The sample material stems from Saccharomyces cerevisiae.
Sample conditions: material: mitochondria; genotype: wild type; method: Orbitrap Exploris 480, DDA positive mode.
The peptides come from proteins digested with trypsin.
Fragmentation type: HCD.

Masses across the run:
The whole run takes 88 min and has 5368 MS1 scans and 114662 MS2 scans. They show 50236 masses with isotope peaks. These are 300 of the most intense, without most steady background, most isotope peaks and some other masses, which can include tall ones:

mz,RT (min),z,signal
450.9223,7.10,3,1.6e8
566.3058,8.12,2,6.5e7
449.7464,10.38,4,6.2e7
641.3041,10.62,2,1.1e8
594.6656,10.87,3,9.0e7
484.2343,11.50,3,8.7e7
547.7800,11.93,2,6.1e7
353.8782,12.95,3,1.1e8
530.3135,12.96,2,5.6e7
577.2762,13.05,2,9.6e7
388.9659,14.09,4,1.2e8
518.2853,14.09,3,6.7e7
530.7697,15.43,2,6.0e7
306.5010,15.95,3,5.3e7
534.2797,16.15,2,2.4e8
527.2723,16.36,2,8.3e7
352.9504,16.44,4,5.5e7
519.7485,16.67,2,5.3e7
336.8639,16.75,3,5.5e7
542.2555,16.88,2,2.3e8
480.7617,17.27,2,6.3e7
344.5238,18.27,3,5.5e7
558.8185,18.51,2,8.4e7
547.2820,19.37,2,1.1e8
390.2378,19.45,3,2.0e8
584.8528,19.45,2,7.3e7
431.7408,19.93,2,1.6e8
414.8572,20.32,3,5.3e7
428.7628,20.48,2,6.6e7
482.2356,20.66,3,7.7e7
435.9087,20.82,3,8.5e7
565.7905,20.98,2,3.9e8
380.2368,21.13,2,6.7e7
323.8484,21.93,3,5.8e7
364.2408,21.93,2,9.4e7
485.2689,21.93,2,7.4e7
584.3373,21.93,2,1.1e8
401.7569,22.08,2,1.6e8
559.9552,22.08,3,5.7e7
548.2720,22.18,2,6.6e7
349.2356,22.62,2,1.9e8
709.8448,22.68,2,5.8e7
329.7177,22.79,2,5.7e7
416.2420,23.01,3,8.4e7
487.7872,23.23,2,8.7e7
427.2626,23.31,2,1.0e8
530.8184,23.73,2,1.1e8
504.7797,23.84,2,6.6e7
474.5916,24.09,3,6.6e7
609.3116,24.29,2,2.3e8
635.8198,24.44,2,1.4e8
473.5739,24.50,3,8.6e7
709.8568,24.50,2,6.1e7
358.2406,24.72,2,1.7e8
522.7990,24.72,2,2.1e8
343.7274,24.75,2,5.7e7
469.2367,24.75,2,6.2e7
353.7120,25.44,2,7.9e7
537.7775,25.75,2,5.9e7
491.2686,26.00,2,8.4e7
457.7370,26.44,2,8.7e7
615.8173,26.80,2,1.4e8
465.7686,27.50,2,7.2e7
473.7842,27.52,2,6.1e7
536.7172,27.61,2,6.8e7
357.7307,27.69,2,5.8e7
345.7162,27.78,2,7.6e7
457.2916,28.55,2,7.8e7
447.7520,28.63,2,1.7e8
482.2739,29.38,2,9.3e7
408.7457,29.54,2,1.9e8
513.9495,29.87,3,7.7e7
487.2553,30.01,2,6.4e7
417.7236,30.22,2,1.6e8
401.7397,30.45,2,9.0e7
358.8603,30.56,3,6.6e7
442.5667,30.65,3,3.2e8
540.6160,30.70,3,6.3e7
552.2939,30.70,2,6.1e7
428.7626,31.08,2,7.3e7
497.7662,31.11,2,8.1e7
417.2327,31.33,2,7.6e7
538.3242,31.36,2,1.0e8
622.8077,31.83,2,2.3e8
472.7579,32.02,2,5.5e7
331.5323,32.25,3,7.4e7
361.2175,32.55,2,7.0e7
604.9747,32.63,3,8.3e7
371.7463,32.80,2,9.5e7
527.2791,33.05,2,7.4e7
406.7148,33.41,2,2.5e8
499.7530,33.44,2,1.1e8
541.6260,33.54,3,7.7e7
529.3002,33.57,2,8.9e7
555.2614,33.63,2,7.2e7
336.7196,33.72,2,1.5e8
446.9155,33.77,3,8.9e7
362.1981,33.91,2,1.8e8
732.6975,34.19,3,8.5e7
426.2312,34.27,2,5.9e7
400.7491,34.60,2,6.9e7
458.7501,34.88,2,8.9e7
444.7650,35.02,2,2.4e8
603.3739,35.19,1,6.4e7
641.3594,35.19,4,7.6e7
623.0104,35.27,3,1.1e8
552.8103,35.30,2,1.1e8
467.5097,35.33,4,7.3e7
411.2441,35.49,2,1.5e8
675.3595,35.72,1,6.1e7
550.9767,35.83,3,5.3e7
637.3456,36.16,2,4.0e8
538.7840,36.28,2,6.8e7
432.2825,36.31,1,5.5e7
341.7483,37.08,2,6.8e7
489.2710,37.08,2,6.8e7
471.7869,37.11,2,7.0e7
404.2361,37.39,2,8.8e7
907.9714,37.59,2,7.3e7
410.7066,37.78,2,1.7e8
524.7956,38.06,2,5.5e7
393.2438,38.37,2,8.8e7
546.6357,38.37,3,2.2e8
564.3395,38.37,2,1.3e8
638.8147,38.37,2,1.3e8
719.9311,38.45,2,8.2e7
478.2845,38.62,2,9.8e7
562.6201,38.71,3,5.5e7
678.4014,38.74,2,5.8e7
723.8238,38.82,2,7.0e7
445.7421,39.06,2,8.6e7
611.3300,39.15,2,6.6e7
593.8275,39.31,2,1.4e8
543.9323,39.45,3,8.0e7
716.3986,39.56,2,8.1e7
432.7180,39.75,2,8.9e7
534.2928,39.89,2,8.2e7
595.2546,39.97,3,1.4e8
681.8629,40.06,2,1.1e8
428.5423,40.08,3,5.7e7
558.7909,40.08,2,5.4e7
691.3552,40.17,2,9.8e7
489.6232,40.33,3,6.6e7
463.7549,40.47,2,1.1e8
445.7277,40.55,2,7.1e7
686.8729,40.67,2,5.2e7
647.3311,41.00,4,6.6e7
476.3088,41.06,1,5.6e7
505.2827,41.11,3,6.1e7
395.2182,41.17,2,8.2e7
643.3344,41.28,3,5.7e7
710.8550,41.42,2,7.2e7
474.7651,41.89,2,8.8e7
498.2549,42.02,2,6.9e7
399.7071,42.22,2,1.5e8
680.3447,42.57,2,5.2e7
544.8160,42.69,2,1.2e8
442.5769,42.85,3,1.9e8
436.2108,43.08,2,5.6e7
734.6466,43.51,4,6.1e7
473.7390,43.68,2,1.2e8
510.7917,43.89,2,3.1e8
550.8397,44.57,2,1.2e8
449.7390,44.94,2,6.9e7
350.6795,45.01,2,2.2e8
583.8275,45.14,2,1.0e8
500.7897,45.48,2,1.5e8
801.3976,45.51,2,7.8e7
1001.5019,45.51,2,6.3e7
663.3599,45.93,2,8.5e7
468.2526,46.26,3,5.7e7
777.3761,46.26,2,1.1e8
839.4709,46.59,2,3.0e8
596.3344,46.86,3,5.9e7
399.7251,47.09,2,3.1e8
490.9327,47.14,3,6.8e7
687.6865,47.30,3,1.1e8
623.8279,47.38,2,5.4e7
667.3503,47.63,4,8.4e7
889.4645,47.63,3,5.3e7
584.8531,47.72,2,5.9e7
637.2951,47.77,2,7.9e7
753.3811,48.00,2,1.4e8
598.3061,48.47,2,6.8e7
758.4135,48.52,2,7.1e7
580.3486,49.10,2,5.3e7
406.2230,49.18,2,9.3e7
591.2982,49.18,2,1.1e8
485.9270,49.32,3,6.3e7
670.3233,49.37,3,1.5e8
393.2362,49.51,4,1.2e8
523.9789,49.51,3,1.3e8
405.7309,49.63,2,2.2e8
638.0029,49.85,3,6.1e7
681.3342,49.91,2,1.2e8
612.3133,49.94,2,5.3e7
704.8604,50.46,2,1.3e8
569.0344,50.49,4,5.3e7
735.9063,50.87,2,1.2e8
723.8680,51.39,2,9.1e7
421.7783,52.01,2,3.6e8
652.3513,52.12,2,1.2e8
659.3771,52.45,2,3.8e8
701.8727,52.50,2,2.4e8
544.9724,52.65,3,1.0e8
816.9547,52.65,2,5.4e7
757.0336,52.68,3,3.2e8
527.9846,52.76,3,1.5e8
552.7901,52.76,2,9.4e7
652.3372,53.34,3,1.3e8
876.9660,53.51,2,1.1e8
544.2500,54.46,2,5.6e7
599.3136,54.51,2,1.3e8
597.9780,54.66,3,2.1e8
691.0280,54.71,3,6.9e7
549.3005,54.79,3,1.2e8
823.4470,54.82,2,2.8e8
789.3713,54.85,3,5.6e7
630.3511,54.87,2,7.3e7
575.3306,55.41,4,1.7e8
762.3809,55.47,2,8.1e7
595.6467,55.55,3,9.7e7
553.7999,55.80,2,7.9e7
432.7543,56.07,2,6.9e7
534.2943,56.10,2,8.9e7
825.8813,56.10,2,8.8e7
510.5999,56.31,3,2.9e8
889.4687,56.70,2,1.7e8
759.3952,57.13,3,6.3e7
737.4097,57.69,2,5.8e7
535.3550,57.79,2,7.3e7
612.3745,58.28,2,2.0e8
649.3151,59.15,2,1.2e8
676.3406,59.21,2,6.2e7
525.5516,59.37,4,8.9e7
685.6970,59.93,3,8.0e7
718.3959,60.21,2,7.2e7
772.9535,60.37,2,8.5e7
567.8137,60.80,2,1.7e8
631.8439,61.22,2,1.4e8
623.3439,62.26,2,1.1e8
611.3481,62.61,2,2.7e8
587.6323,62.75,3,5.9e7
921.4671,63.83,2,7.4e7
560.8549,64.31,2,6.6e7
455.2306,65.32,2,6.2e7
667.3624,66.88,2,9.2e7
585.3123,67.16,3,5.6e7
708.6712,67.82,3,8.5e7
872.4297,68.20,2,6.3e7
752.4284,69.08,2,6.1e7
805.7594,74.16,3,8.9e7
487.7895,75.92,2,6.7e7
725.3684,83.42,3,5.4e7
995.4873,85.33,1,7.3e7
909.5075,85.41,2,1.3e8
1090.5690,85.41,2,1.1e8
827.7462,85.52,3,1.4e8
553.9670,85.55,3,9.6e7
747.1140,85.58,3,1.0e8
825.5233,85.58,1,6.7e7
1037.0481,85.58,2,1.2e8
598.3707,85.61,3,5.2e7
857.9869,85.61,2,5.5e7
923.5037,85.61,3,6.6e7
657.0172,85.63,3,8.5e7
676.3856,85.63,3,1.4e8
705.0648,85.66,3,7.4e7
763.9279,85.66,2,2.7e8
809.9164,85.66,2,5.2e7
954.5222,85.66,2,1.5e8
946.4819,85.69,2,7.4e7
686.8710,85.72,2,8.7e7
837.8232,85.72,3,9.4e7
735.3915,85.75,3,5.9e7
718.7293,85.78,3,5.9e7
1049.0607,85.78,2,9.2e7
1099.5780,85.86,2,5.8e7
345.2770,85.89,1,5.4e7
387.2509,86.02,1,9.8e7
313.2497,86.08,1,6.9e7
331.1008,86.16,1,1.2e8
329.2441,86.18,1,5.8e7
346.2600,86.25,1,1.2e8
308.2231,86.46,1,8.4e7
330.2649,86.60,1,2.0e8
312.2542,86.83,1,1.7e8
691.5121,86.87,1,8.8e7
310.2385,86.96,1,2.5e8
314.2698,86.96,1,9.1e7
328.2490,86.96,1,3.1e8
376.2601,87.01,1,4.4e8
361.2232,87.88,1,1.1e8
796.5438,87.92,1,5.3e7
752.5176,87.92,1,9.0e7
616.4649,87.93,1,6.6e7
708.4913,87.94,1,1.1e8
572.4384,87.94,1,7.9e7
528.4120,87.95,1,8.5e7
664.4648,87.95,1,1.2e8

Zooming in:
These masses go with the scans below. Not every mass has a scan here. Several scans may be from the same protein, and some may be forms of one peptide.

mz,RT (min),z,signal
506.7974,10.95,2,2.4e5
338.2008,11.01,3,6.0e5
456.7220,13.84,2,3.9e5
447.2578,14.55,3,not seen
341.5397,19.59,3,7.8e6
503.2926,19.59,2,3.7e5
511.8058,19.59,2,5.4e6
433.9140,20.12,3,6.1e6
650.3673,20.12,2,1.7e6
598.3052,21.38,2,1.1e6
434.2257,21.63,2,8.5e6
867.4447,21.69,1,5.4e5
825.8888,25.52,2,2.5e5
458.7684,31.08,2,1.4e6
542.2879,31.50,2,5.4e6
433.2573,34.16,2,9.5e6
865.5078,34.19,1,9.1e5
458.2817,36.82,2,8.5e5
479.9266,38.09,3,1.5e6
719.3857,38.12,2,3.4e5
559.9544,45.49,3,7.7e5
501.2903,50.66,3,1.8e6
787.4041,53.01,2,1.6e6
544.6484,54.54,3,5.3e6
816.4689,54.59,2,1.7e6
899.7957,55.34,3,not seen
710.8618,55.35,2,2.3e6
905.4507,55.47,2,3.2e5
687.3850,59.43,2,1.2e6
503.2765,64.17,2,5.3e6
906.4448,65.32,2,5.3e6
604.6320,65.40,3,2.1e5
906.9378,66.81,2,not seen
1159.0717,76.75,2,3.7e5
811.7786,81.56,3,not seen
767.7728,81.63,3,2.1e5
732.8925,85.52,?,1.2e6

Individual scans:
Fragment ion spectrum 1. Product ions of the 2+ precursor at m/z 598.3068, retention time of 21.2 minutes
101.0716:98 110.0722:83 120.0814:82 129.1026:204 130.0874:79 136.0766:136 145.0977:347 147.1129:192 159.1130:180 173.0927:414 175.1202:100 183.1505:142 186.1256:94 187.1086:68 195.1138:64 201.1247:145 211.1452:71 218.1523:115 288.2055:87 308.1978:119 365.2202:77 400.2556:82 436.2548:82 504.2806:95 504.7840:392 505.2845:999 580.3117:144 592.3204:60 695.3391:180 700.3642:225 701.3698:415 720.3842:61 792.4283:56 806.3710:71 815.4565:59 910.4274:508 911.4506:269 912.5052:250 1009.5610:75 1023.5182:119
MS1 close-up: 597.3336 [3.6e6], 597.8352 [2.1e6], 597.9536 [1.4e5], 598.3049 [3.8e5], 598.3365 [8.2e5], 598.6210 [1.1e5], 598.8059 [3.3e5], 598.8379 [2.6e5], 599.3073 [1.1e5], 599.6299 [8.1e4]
Peak assignments: 147.11 = y1+; 218.15 = y2+; 365.22 = y3+; 436.25 = y4+; 580.31 = y6+; 695.34 = y7+; 910.43 = y9+; 1023.52 = y10+; 173.09 = b2+; 129.10 = y1-H2O+; 130.09 = y1-NH3+; 201.12 = y2-NH3+; 505.28 = y5-H2O+; 806.37 = y8-NH3+; 145.10 = a2+; 101.07 = imm Q; 120.08 = imm F
Possible identities: {"TAISQDGSAFAK": "99%"}

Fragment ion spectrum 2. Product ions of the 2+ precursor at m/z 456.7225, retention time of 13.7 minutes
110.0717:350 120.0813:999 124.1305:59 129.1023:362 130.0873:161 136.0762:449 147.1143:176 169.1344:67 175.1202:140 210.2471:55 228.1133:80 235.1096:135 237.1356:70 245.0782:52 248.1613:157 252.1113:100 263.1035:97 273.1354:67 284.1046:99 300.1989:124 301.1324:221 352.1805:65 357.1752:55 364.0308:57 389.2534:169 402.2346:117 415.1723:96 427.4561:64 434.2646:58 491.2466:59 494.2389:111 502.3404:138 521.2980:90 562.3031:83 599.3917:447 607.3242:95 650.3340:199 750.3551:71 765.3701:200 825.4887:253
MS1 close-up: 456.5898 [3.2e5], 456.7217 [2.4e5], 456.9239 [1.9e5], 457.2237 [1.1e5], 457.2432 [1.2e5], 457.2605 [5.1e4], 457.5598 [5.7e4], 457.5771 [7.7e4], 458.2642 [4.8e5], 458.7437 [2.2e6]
Peak assignments: 147.11 = y1+; 248.16 = y2+; 434.26 = y4+; 521.30 = y5+; 650.33 = y6+; 765.37 = y7+; 263.10 = b2+; 129.10 = y1-H2O+; 130.09 = y1-NH3+; 235.11 = a2+; 120.08 = imm F
Possible identities: {"FDESSVTK": "99%"}

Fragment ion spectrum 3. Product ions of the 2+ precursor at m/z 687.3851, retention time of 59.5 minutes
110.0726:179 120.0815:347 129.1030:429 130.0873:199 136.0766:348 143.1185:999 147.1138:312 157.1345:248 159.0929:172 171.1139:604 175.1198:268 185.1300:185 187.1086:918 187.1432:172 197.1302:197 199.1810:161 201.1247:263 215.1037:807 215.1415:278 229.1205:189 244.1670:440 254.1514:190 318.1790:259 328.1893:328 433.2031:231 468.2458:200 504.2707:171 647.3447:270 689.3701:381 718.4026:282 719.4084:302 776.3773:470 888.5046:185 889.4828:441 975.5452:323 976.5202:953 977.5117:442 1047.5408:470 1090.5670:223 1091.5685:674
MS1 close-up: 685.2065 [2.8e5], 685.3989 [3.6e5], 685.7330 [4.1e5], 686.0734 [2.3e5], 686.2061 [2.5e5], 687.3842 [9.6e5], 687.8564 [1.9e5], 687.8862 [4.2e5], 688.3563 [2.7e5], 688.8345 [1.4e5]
Peak assignments: 147.11 = y1+; 504.27 = y4+; 718.40 = y6+; 888.50 = y8+; 975.55 = y9+; 1090.57 = y10+; 171.11 = b2+; 129.10 = y1-H2O+; 130.09 = y1-NH3+; 468.25 = b5-H2O+; 143.12 = a2+
Possible identities: {"GLLDSGITIEEVK": "99%"}
Probable second peptide in the scan: DVIASIETLDNGK, charge 2, m/z 687.86; its peaks: 215.10 = b2+; 318.18 = y3+; 328.19 = b3+; 647.34 = y6+; 1047.54 = y10+

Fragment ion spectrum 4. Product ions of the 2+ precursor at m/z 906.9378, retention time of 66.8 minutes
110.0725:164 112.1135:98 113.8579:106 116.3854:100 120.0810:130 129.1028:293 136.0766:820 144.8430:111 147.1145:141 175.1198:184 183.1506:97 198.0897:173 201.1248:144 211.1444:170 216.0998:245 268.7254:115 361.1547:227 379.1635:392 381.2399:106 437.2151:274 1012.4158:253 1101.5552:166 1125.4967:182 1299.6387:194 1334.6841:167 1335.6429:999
Peak assignments: 175.12 = y1+; 437.22 = y3+; 1012.42 = y9+; 1125.50 = y10+; 1335.64 = y12+; 216.10 = b2+; 379.16 = b3+; 198.09 = b2-H2O+; 361.15 = b3-H2O+; 183.15 = PI-CO internal; 201.12 = LS internal; 211.14 = PI internal; 120.08 = imm F; 136.08 = imm Y
Possible identities: {"NTYVPILSGANMN(deam)FDR": "65%", "NTYVPILSGAN(deam)MNFDR": "20%", "anything else": "15%"}
The peaks do not settle the modification site.

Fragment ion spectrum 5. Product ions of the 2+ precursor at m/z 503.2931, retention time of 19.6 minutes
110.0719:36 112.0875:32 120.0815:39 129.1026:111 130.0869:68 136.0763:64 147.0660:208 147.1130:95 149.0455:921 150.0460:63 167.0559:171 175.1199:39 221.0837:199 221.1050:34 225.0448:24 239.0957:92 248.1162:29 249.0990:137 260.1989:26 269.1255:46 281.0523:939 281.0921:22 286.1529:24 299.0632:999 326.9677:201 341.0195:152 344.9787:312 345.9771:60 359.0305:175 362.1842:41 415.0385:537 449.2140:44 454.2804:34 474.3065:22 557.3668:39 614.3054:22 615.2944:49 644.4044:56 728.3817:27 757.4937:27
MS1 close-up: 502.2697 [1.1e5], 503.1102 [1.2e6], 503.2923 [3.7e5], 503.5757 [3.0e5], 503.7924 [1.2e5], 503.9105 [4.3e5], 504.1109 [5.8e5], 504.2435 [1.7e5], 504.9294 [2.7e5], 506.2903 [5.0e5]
Peak assignments: 147.11 = y1+; 260.20 = y2+; 557.37 = y5+; 644.40 = y6+; 757.49 = y7+; 249.10 = b2+; 362.18 = b3+; 449.21 = b4+; 129.10 = y1-H2O+; 130.09 = y1-NH3+; 615.29 = b6-H2O+; 728.38 = b7-H2O+; 221.11 = a2+; 110.07 = imm H
Possible identities: {"(pyro)-QHLSPSLIK": "90%"}

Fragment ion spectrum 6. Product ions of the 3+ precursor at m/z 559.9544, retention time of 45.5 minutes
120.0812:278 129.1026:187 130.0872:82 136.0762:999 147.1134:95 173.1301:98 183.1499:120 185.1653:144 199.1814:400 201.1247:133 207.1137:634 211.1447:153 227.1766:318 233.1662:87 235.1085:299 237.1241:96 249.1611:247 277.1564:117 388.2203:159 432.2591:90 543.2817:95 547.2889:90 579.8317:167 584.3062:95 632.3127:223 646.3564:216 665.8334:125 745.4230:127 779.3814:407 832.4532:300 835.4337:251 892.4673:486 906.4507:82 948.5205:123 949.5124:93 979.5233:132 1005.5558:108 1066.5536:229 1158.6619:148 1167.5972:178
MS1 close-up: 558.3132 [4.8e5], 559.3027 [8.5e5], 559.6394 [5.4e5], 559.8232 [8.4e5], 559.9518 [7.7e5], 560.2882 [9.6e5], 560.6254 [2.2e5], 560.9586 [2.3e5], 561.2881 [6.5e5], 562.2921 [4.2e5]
Peak assignments: 147.11 = y1+; 432.26 = y3+; 547.29 = y4+; 646.36 = y5+; 745.42 = y6+; 832.45 = y7+; 979.52 = y8+; 1066.55 = y9+; 1167.60 = y10+; 584.31 = y10++; 665.83 = y11++; 235.11 = b2+; 129.10 = y1-H2O+; 130.09 = y1-NH3+; 207.11 = a2+; 249.16 = YI-CO internal; 277.16 = YI internal; 120.08 = imm F; 136.08 = imm Y
Possible identities: {"AYIYTSFSVVDREK": "99%"}

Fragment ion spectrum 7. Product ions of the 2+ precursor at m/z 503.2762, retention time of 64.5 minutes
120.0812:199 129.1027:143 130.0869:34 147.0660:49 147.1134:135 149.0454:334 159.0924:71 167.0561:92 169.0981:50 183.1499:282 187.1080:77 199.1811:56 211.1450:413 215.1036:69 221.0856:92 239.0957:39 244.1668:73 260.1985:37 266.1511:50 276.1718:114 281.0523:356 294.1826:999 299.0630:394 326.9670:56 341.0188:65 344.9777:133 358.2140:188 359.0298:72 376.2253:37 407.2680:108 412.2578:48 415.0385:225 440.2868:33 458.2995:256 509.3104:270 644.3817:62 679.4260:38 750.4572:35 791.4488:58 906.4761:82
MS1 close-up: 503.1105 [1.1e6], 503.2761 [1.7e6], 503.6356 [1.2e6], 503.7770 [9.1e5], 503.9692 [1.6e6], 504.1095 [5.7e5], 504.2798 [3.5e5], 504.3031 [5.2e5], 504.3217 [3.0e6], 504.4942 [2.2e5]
Peak assignments: 147.11 = y1+; 260.20 = y2+; 458.30 = y4+; 644.38 = y5+; 791.45 = y6+; 906.48 = y7+; 215.10 = b2+; 129.10 = y1-H2O+; 130.09 = y1-NH3+; 440.29 = y4-H2O+; 187.11 = a2+; 120.08 = imm F; 159.09 = imm W
Possible identities: {"VDFWPTLK": "99%"}

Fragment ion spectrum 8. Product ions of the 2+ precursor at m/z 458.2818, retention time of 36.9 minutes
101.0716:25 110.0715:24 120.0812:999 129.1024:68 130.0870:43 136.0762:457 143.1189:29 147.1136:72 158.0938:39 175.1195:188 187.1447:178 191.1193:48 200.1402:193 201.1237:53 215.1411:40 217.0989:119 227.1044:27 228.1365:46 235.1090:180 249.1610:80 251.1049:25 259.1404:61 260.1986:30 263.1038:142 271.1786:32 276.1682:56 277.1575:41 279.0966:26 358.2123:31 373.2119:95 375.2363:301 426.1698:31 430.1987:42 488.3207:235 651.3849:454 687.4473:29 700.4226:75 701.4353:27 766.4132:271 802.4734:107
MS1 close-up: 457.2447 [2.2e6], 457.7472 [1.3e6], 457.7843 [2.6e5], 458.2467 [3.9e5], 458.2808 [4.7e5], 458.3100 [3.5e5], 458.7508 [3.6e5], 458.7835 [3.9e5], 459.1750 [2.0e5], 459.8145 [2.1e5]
Peak assignments: 147.11 = y1+; 260.20 = y2+; 687.45 = y6+; 802.47 = y7+; 129.10 = y1-H2O+; 130.09 = y1-NH3+; 201.12 = a2+
Possible identities: {"LN(deam)TNVILK": "40%", "LNTN(deam)VILK": "35%", "anything else": "25%"}
The peaks do not settle the modification site.

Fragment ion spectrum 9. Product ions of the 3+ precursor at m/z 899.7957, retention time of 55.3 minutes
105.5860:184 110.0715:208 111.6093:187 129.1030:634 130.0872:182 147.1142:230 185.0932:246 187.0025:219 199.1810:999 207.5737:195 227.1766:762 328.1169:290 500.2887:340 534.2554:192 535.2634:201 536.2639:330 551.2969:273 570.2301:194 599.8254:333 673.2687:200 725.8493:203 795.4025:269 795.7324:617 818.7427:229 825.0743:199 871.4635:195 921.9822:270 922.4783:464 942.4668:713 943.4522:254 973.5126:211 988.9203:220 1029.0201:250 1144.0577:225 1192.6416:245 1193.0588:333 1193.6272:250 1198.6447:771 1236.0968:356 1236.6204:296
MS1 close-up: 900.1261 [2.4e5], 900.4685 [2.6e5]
Peak assignments: 147.11 = y1+; 551.30 = y10++; 1198.64 = y11+; 599.83 = y11++; 921.98 = y16++; 1029.02 = y18++; 1144.06 = y20++; 1236.10 = y22++; 227.18 = b2+; 129.10 = y1-H2O+; 130.09 = y1-NH3+; 199.18 = a2+; 328.12 = PDD internal; 110.07 = imm H; 922.48 = y16++ iso1
Possible identities: {"LLSPDDTLDLEWTPHSEVSSSLKK": "90%"}

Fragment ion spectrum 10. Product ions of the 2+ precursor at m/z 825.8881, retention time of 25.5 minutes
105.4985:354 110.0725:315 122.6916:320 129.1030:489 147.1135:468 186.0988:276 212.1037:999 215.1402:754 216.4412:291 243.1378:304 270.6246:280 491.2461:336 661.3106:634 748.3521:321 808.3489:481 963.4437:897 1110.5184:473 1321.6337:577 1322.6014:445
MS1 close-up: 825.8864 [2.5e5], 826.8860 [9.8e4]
Peak assignments: 147.11 = y1+; 491.25 = y4+; 748.35 = y6+; 963.44 = y8+; 1110.52 = y9+; 661.31 = y11++; 243.14 = b2+; 129.10 = y1-H2O+; 215.14 = a2+; 212.10 = PN internal
Possible identities: {"ELSPNFSQEQTENK": "99%"}

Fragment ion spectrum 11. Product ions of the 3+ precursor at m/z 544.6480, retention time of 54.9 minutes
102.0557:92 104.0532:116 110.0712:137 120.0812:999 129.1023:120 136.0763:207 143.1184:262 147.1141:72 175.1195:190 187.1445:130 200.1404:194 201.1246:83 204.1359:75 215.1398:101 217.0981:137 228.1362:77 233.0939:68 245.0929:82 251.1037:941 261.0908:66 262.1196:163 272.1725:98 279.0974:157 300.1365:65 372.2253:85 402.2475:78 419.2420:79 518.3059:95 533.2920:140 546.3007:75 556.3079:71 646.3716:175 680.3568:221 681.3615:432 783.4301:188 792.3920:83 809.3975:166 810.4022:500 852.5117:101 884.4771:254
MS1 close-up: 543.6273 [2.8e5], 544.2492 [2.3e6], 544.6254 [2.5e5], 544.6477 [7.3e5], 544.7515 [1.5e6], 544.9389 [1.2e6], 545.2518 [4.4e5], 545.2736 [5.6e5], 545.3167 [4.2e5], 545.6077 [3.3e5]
Peak assignments: 175.12 = y1+; 852.51 = y7+; 228.14 = b2+; 681.36 = b6+; 200.14 = a2+; 102.06 = imm E; 110.07 = imm H
Possible identities: {"NLLENPVTVQLVHR": "90%"}
Probable second peptide in the scan: FNMENITHQVFPR, charge 3, m/z 544.94; its peaks: 262.12 = b2+; 272.17 = y2+; 419.24 = y3+; 646.37 = y5+; 783.43 = y6+; 884.48 = y7+

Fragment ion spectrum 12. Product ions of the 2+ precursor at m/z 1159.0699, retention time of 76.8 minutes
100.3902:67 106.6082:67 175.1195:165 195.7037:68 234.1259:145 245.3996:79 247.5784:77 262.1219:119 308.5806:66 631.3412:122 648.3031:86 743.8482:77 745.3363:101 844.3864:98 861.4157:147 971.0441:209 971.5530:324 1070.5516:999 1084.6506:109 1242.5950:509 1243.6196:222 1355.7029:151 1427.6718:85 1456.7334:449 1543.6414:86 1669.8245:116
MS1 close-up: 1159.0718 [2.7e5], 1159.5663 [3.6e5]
Peak assignments: 175.12 = y1+; 631.34 = y5+; 1070.55 = y9+; 1242.60 = y11+; 1355.70 = y12+; 1456.73 = y13+; 1669.82 = y15+; 262.12 = b2+; 648.30 = b6+; 861.42 = b8+; 844.39 = b8-NH3+; 234.13 = a2+
Possible identities: {"NFGSEINVTIGDPLNDDLIDR": "90%"}

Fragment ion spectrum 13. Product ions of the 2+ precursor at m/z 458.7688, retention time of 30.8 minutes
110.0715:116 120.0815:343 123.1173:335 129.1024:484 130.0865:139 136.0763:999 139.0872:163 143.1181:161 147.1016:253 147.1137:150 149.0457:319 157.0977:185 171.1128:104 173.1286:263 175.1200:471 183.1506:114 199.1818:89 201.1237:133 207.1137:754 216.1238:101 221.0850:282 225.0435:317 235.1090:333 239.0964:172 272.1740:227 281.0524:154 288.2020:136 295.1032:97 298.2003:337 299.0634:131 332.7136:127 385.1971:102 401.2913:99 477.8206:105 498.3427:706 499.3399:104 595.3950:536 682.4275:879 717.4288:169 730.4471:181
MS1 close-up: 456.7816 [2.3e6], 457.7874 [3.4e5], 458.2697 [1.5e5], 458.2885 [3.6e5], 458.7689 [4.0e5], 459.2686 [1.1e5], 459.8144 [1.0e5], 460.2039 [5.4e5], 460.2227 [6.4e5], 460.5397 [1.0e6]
Peak assignments: 175.12 = y1+; 288.20 = y2+; 401.29 = y3+; 498.34 = y4+; 595.40 = y5+; 298.20 = y5++; 682.43 = y6+; 235.11 = b2+; 332.71 = y6-H2O++; 207.11 = a2+; 136.08 = imm Y
Possible identities: {"AYSPPIIR": "99%"}

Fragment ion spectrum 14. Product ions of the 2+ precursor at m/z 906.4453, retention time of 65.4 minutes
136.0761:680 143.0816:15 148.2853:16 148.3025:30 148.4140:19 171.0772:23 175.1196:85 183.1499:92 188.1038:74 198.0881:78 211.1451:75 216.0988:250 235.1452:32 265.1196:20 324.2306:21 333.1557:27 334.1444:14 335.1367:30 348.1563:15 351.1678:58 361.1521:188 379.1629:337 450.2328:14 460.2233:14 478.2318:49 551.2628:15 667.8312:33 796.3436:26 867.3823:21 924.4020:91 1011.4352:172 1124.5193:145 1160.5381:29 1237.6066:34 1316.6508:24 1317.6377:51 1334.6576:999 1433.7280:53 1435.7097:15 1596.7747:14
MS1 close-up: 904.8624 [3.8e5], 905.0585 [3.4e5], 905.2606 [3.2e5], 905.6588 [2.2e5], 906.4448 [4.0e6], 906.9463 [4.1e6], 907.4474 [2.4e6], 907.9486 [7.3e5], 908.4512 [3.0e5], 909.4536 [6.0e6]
Peak assignments: 175.12 = y1+; 551.26 = y4+; 796.34 = y6+; 867.38 = y7+; 924.40 = y8+; 1011.44 = y9+; 1124.52 = y10+; 1237.61 = y11+; 1334.66 = y12+; 667.83 = y12++; 1433.73 = y13+; 216.10 = b2+; 379.16 = b3+; 478.23 = b4+; 1316.65 = y12-H2O+; 1317.64 = y12-NH3+; 198.09 = b2-H2O+; 361.15 = b3-H2O+; 460.22 = b4-H2O+; 188.10 = a2+; 351.17 = a3+; 183.15 = PI-CO internal; 211.15 = PI internal; 265.12 = TY internal; 324.23 = PIL internal; 136.08 = imm Y
Possible identities: {"NTYVPILSGANMNFDR": "99%"}

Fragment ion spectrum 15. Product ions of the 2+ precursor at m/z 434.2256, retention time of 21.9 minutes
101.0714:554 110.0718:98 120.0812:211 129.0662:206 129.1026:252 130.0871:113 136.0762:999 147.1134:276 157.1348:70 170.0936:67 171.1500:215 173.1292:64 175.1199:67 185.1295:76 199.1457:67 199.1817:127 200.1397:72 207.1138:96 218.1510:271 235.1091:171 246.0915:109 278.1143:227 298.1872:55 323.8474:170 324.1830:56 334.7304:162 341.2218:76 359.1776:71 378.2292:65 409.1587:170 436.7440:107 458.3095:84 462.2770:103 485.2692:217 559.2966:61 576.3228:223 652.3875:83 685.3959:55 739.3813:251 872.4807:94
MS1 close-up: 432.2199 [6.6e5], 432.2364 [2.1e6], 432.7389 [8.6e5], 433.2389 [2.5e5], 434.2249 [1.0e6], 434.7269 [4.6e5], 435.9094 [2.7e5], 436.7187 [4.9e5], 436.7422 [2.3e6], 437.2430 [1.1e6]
Peak assignments: 147.11 = y1+; 218.15 = y2+; 462.28 = y4+; 576.32 = y5+; 739.38 = y6+; 129.07 = b2+; 129.10 = y1-H2O+; 130.09 = y1-NH3+; 200.14 = y2-H2O+; 559.30 = y5-NH3+; 101.07 = a2+; 157.13 = IA-CO internal; 185.13 = IA internal; 207.11 = AY-CO internal; 235.11 = AY internal; 246.09 = NM internal; 278.11 = YN internal; 359.18 = NMI internal; 409.16 = YNM internal; 136.08 = imm Y
Possible identities: {"GAYNMIAK": "99%"}

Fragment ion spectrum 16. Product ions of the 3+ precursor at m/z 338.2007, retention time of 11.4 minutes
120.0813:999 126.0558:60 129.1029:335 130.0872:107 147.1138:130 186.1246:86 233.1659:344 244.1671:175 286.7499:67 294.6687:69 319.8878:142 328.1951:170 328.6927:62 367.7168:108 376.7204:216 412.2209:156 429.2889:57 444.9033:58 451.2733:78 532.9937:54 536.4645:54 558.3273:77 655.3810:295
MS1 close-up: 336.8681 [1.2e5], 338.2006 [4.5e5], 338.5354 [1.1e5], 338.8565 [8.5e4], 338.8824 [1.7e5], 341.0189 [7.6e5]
Peak assignments: 147.11 = y1+; 244.17 = y2+; 429.29 = y4+; 558.33 = y5+; 655.38 = y6+; 328.20 = y6++; 376.72 = y7++; 129.10 = y1-H2O+; 130.09 = y1-NH3+; 367.72 = y7-H2O++; 233.17 = a2+; 186.12 = GK internal; 412.22 = PEGK internal; 120.08 = imm F
Possible identities: {"FLPPEGKPK": "99%"}

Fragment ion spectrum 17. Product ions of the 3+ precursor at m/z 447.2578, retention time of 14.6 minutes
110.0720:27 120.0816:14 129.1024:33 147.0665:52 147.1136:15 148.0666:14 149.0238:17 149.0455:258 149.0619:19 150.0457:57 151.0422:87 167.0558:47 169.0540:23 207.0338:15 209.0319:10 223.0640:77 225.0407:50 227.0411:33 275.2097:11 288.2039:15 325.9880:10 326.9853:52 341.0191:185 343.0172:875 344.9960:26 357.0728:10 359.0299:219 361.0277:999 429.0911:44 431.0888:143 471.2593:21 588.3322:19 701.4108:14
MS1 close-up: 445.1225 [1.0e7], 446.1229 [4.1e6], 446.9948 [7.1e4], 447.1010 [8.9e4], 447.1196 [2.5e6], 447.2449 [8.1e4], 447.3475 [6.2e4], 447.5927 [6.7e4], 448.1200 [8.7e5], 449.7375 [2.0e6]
Peak assignments: 147.11 = y1+; 588.33 = y5+; 701.41 = y6+; 471.26 = b4+; 129.10 = y1-H2O+
Possible identities: {"KLDNPAIGPMRK": "90%"}

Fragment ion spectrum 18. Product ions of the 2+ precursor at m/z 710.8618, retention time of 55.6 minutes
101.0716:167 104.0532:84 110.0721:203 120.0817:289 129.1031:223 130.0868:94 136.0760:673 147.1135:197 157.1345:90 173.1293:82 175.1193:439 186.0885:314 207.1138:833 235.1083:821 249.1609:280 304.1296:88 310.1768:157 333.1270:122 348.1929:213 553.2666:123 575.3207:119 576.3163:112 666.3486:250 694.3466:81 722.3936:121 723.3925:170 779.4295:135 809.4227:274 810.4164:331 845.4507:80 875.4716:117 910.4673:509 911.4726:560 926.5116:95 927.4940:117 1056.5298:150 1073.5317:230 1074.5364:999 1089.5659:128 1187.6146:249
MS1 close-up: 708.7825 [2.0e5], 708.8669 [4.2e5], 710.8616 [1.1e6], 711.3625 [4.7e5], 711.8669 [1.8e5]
Relative to scan 6, the neutral mass is about 257.13 Da lighter. The peaks in common include that scan's b2+. Moved by the same mass: scan 6's y7+ to 575.32 (y5+ here), y8+ to 722.39 (y6+ here), y9+ to 809.42 (y7+ here), y10+ to 910.47 (y8+ here).
Peak assignments: 175.12 = y1+; 575.32 = y5+; 722.39 = y6+; 809.42 = y7+; 910.47 = y8+; 1073.53 = y9+; 235.11 = b2+; 348.19 = b3+; 666.35 = y11-H2O++; 207.11 = a2+; 120.08 = imm F; 136.08 = imm Y; 911.47 = y8+ iso1
Possible identities: {"AYIYTSFSVVDR": "99%"}

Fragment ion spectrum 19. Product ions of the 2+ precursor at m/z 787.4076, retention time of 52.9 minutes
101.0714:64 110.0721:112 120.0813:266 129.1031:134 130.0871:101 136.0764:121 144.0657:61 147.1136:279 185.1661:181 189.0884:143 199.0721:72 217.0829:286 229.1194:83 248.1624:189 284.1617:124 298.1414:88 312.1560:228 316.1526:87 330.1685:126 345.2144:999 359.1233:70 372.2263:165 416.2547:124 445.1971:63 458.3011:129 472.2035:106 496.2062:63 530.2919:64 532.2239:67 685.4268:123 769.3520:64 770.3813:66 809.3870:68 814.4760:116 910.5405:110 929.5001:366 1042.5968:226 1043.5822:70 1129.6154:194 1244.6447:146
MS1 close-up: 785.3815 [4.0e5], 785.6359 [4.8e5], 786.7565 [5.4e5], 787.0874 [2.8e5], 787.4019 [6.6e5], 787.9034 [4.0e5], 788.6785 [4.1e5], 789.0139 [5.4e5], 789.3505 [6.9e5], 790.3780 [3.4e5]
Peak assignments: 147.11 = y1+; 248.16 = y2+; 345.21 = y3+; 458.30 = y4+; 685.43 = y7+; 814.48 = y8+; 929.50 = y9+; 1042.60 = y10+; 1129.62 = y11+; 1244.64 = y12+; 217.08 = b2+; 330.17 = b3+; 445.20 = b4+; 532.22 = b5+; 129.10 = y1-H2O+; 130.09 = y1-NH3+; 199.07 = b2-H2O+; 312.16 = b3-H2O+; 189.09 = a2+; 229.12 = LD internal; 298.14 = LDS-H2O internal; 316.15 = LDS internal; 359.12 = DEGG internal
Possible identities: {"DTLDSIDEGGIIPTK": "99%"}

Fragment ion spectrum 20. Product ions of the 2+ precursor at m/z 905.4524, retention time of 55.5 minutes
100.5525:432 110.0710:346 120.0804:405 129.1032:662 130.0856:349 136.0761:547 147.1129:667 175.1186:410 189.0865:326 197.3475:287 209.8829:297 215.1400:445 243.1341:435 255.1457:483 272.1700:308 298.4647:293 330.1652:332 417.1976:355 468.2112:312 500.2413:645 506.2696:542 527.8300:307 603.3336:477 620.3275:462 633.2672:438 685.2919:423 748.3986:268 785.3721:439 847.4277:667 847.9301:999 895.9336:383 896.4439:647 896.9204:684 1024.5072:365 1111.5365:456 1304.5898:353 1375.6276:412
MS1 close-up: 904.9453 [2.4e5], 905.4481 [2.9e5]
Peak assignments: 175.12 = y1+; 272.17 = y2+; 506.27 = y4+; 748.40 = y6+; 1024.51 = y8+; 847.43 = y14++; 785.37 = b7+; 255.15 = y2-NH3+; 895.93 = p-H2O++; 120.08 = imm F; 136.08 = imm Y; 847.93 = y14++ iso1
Possible identities: {"DVLERGDEFLEAYPR with an M+1 precursor": "90%"}

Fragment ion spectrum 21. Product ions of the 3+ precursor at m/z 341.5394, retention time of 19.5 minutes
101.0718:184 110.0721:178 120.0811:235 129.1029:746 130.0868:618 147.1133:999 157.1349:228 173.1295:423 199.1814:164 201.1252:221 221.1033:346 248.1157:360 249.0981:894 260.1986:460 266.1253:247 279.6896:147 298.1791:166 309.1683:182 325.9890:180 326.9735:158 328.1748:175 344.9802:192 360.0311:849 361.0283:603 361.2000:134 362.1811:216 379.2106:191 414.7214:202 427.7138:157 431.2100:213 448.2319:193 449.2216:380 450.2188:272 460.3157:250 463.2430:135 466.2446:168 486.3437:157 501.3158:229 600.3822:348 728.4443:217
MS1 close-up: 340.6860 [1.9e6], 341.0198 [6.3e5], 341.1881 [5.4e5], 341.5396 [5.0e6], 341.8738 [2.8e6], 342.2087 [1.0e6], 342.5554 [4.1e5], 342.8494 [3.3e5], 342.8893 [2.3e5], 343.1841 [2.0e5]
Against scan 5, this peptide measures about 17.02 Da heavier. The peaks in common include scan 5's y1+ and y2+. Shifted by that mass: scan 5's b2+ to 266.13, b3+ to 379.21, b4+ to 466.24.
Peak assignments: 147.11 = y1+; 260.20 = y2+; 460.32 = y4+; 266.13 = b2+; 379.21 = b3+; 466.24 = b4+; 129.10 = y1-H2O+; 130.09 = y1-NH3+; 248.12 = b2-H2O+; 249.10 = b2-NH3+; 361.20 = b3-H2O+; 362.18 = b3-NH3+; 448.23 = b4-H2O+; 449.22 = b4-NH3+; 101.07 = a1+; 173.13 = LS-CO internal; 201.13 = LS internal; 298.18 = LSP internal; 110.07 = imm H
Possible identities: {"QHLSPSLIK": "99%"}

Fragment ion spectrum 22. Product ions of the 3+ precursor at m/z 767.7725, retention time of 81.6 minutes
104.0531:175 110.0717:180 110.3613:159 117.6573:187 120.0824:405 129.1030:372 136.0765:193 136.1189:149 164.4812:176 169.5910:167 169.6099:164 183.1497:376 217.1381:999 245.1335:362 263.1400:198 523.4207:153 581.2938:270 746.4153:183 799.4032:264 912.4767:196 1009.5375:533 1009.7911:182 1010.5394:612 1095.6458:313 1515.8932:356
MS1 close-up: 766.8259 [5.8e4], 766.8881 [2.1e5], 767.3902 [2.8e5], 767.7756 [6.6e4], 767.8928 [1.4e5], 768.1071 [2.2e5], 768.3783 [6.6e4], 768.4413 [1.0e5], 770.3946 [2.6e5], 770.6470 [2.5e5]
Peak assignments: 581.29 = y5+; 799.40 = y7+; 912.48 = y8+; 1009.54 = y9+; 245.13 = b2+; 129.10 = y1-H2O+; 217.14 = a2+; 104.05 = imm M; 120.08 = imm F; 1010.54 = y9+ iso1
Possible identities: {"MILEATKPPIVVPIFATGFEK": "90%"}

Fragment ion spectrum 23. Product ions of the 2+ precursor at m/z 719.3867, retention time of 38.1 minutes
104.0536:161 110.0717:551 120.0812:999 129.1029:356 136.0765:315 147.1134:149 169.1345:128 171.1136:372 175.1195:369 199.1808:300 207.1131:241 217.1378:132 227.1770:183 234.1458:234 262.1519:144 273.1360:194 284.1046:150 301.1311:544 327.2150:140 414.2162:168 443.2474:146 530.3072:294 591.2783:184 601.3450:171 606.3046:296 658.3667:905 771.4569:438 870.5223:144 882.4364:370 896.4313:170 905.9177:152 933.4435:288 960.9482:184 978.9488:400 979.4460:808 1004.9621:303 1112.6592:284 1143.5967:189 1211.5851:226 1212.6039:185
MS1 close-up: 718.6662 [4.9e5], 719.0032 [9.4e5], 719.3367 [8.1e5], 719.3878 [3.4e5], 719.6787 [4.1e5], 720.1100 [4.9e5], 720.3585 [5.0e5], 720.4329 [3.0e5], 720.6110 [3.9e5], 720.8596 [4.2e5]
Peak assignments: 175.12 = y1+; 262.15 = y2+; 591.28 = y5+; 882.44 = y7+; 1211.59 = y10+; 606.30 = y10++; 227.18 = b2+; 443.25 = b4+; 199.18 = a2+; 136.08 = imm Y
Possible identities: {"ILTDIYKEAESR": "99%"}

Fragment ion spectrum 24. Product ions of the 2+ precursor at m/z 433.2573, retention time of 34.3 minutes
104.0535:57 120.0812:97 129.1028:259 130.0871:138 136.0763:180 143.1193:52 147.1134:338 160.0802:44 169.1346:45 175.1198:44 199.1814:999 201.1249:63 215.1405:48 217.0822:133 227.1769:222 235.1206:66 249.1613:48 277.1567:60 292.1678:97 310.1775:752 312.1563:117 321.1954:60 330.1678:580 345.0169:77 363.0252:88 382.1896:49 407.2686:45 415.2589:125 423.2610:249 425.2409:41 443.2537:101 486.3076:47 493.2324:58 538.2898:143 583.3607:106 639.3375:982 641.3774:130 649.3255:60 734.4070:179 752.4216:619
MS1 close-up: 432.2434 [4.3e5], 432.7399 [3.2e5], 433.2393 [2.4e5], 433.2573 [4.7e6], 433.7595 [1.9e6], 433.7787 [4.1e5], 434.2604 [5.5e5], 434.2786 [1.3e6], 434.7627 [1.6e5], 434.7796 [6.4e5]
Against scan 23, this peptide measures about 572.26 Da lighter. Recurring here: that scan's b2+ and b4+. Moved by the same mass: that scan's y7+ to 310.18 (y2+ here), y10+ to 639.34 (y5+ here).
Peak assignments: 147.11 = y1+; 310.18 = y2+; 423.26 = y3+; 538.29 = y4+; 639.34 = y5+; 752.42 = y6+; 227.18 = b2+; 443.25 = b4+; 129.10 = y1-H2O+; 130.09 = y1-NH3+; 292.17 = y2-H2O+; 734.41 = y6-H2O+; 425.24 = b4-H2O+; 199.18 = a2+; 415.26 = a4+; 215.14 = LT internal; 217.08 = TD internal; 249.16 = IY-CO internal; 277.16 = IY internal; 312.16 = LTD-H2O internal; 330.17 = LTD internal; 493.23 = TDIY internal; 136.08 = imm Y
Possible identities: {"ILTDIYK": "95%"}

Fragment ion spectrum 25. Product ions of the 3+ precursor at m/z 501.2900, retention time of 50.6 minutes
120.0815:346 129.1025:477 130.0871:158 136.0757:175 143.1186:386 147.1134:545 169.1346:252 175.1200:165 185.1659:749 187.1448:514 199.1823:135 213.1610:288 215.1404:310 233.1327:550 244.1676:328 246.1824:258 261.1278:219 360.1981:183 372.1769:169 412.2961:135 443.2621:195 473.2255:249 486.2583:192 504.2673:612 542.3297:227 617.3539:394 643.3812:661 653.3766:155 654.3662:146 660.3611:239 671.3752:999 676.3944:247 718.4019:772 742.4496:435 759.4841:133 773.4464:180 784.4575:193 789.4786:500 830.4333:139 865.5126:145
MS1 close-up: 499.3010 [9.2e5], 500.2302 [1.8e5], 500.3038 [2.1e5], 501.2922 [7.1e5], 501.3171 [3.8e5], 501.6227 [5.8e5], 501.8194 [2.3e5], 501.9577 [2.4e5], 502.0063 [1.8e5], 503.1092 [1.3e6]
Against scan 3, this peptide measures about 128.09 Da heavier. Shared peaks include scan 3's y1+, y4+ and y6+.
Peak assignments: 147.11 = y1+; 246.18 = y2+; 504.27 = y4+; 617.35 = y5+; 718.40 = y6+; 412.30 = b4+; 671.38 = b7+; 784.46 = b8+; 443.26 = b9++; 129.10 = y1-H2O+; 130.09 = y1-NH3+; 486.26 = y4-H2O+; 643.38 = a7+; 372.18 = IEE internal; 473.23 = TIEE internal
Possible identities: {"KGLLDSGITIEEVK": "99%"}

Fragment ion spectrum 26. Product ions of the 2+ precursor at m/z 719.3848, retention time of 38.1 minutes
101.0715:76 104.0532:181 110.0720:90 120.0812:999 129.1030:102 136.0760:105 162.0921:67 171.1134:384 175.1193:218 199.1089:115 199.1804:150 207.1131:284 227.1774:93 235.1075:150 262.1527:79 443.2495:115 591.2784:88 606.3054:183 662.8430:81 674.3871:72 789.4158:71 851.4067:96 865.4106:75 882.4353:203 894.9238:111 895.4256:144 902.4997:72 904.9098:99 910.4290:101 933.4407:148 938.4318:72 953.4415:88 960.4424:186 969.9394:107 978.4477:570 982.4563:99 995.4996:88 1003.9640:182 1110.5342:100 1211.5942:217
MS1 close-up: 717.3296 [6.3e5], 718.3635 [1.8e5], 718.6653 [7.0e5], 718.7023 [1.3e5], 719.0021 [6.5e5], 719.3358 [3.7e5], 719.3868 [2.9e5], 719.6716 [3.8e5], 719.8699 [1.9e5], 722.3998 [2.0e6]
The same precursor as scan 23 and at about the same time. The peaks in common include scan 23's b2+, b4+, y1+, y2+, y5+, y7+, y10+ and y10++.
Peak assignments: 175.12 = y1+; 262.15 = y2+; 591.28 = y5+; 882.44 = y7+; 995.50 = y8+; 1110.53 = y9+; 1211.59 = y10+; 606.31 = y10++; 662.84 = y11++; 227.18 = b2+; 443.25 = b4+; 865.41 = y7-NH3+; 199.18 = a2+; 136.08 = imm Y
Possible identities: {"ILTDIYKEAESR": "99%"}

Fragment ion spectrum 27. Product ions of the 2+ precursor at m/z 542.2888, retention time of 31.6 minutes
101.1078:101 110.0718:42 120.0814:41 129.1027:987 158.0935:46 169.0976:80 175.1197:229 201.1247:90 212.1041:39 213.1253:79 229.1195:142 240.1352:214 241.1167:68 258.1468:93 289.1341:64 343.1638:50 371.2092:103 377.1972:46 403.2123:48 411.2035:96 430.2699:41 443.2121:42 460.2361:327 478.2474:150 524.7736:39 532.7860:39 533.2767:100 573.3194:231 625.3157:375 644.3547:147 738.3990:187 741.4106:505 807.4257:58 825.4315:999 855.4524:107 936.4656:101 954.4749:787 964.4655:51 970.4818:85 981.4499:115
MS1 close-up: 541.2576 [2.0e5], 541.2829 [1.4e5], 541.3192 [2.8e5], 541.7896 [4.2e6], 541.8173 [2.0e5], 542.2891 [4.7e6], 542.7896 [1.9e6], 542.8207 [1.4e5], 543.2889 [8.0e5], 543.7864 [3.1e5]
Peak assignments: 175.12 = y1+; 403.21 = y3+; 460.24 = y4+; 573.32 = y5+; 644.35 = y6+; 741.41 = y7+; 371.21 = y7++; 855.45 = y8+; 970.48 = y9+; 229.12 = b2+; 343.16 = b3+; 158.09 = y1-NH3+; 289.13 = y2-NH3+; 443.21 = y4-NH3+; 201.12 = a2+; 533.28 = p-H2O++
Possible identities: {"LDNPAIGPMR": "99%"}

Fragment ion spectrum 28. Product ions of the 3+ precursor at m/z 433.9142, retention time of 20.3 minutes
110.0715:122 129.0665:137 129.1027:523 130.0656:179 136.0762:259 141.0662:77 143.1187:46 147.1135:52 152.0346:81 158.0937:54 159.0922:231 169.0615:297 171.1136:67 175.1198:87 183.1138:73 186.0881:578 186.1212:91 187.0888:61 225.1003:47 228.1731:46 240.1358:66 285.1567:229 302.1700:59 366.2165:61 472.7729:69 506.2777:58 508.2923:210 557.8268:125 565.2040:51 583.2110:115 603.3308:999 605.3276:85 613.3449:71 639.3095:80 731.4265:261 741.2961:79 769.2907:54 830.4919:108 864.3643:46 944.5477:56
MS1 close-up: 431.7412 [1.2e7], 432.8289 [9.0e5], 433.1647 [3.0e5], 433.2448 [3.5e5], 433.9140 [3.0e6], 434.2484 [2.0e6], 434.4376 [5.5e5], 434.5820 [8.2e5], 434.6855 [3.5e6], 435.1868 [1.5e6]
Peak assignments: 175.12 = y1+; 506.28 = y4+; 603.33 = y5+; 302.17 = y5++; 731.43 = y6+; 366.22 = y6++; 830.49 = y7+; 944.55 = y8+; 472.77 = y8++; 508.29 = y9++; 557.83 = y10++; 186.09 = b2+; 285.16 = b3+; 613.34 = y11-NH3++; 169.06 = b2-NH3+; 158.09 = a2+; 143.12 = VA-CO internal; 171.11 = VA internal; 228.17 = VK internal
Possible identities: {"GQVANVKPSLMR": "99%"}

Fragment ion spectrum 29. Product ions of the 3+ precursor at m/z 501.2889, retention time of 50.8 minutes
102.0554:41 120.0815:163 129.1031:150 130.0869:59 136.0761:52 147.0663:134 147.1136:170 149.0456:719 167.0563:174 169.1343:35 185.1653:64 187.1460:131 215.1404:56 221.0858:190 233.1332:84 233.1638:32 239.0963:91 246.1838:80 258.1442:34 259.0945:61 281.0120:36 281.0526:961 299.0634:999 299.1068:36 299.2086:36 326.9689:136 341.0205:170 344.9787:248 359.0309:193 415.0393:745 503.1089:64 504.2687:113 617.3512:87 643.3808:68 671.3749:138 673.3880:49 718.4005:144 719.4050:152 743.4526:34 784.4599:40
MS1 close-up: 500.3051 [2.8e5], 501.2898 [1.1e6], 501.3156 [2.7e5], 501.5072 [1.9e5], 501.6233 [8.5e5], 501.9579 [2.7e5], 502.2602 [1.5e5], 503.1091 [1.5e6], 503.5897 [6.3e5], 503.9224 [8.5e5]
Same precursor as scan 25 and at about the same time. Recurring here: scan 25's b7+, b8+, y1+, y2+, y4+, y5+ and y6+.
Peak assignments: 147.11 = y1+; 246.18 = y2+; 504.27 = y4+; 617.35 = y5+; 718.40 = y6+; 299.21 = b3+; 671.37 = b7+; 784.46 = b8+; 129.10 = y1-H2O+; 130.09 = y1-NH3+; 643.38 = a7+; 102.06 = imm E
Possible identities: {"KGLLDSGITIEEVK": "90%"}

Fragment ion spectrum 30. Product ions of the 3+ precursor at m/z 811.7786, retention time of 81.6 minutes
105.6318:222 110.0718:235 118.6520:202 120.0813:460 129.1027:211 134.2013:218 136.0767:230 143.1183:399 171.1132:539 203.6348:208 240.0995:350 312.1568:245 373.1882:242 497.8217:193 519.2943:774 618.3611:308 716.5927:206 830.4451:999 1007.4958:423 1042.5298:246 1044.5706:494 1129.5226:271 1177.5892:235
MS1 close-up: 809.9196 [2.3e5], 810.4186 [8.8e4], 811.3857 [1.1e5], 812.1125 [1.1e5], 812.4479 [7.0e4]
Peak assignments: 519.29 = y5+; 618.36 = y6+; 830.45 = y8+; 1044.57 = y10+; 171.11 = b2+; 1177.59 = b11+; 129.10 = y1-H2O+; 143.12 = a2+; 312.16 = PDV internal; 373.19 = PGAF internal; 120.08 = imm F
Possible identities: {"AVLGEGKEVFM(ox)LVTLPDVPGAFK": "90%"}

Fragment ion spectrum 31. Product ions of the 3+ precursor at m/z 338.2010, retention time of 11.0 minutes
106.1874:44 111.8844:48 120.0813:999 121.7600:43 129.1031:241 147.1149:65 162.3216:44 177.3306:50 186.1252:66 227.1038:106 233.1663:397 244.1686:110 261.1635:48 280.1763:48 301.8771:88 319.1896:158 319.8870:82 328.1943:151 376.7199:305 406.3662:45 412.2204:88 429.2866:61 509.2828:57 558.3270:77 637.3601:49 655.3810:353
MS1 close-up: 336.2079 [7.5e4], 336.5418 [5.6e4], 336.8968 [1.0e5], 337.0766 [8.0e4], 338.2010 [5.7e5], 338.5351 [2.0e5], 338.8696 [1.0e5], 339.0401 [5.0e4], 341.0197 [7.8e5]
Same precursor as scan 16 and at about the same time. Recurring here: that scan's y1+, y2+, y4+, y5+, y6+, y6++ and y7++.
Peak assignments: 147.11 = y1+; 244.17 = y2+; 429.29 = y4+; 558.33 = y5+; 655.38 = y6+; 328.19 = y6++; 376.72 = y7++; 261.16 = b2+; 129.10 = y1-H2O+; 637.36 = y6-H2O+; 319.19 = y6-H2O++; 233.17 = a2+; 186.13 = GK internal; 227.10 = PE internal; 412.22 = PEGK internal; 120.08 = imm F
Possible identities: {"FLPPEGKPK": "99%"}

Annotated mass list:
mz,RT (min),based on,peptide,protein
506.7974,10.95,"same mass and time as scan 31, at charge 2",FLPPEGKPK,TAZ1
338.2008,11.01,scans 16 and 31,FLPPEGKPK,TAZ1
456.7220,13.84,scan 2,FDESSVTK,UIP4
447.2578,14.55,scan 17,KLDNPAIGPMRK,COX15
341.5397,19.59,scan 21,QHLSPSLIK,ILV1
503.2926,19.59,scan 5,(pyro)-QHLSPSLIK,ILV1
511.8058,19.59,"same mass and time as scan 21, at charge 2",QHLSPSLIK,ILV1
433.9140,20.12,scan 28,GQVANVKPSLMR,MRPL50
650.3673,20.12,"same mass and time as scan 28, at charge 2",GQVANVKPSLMR,MRPL50
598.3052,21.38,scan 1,TAISQDGSAFAK,UIP4
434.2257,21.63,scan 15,GAYNMIAK,ILV1
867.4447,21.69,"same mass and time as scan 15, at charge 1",GAYNMIAK,ILV1
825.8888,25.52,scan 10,ELSPNFSQEQTENK,UIP4
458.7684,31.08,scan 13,AYSPPIIR,TAZ1
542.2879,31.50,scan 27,LDNPAIGPMR,COX15
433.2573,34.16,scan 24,ILTDIYK,FIS1
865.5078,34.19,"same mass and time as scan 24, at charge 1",ILTDIYK,FIS1
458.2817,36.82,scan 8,LN(deam)TNVILK (only a guess),"ILV1, if the peptide is right"
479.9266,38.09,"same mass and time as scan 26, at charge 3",ILTDIYKEAESR,FIS1
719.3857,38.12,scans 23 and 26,ILTDIYKEAESR,FIS1
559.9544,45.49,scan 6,AYIYTSFSVVDREK,ILV1
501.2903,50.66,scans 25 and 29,KGLLDSGITIEEVK,MRPL50
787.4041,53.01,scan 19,DTLDSIDEGGIIPTK,QRI7
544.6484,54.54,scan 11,NLLENPVTVQLVHR,COX15
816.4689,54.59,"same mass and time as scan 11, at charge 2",NLLENPVTVQLVHR,COX15
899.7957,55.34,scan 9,LLSPDDTLDLEWTPHSEVSSSLKK,TAZ1
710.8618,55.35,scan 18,AYIYTSFSVVDR,ILV1
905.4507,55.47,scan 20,DVLERGDEFLEAYPR with an M+1 precursor,TAZ1
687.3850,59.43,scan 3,GLLDSGITIEEVK,MRPL50
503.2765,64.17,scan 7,VDFWPTLK,FIS1
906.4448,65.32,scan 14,NTYVPILSGANMNFDR,ILV1
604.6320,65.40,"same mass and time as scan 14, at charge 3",NTYVPILSGANMNFDR,ILV1
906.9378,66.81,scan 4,NTYVPILSGANMN(deam)FDR (site uncertain),ILV1
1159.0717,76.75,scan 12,NFGSEINVTIGDPLNDDLIDR,TAZ1
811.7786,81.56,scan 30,AVLGEGKEVFM(ox)LVTLPDVPGAFK,ILV1
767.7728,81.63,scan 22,MILEATKPPIVVPIFATGFEK,TAZ1
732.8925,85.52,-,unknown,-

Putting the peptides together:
- Scans 1, 2 and 10: 3 peptides of ULP1-interacting protein 4 (UIP4, Q08926). These scans cover residues 43-50, 143-154 and 183-196 of its 304 residues.
- Scans 3, 25, 28 and 29: 3 peptides of Large ribosomal subunit protein bL9m (MRPL50, P53724). These scans cover residues 35-46 and 120-133 of its 139 residues.
- Scans 4, 5, 6, 14, 15, 18, 21 and 30: 6 peptides of Threonine dehydratase, mitochondrial (ILV1, P00927). These scans cover residues 37-45, 112-119, 362-377, 385-407 and 439-452 of its 576 residues. Scan 8 may belong here too.
- Scans 7, 23, 24 and 26: 3 peptides of Mitochondrial fission 1 protein (FIS1, P40515). These scans cover residues 4-11 and 64-75 of its 155 residues.
- Scans 9, 12, 13, 16, 20, 22 and 31: 6 peptides of Tafazzin (TAZ1, Q06510). These scans cover residues 5-19, 147-178, 213-233, 251-271 and 369-377 of its 381 residues.
- Scans 11, 17 and 27: 3 peptides of Heme A synthase COX15 (COX15, P40086). These scans cover residues 282-293 and 356-369 of its 486 residues.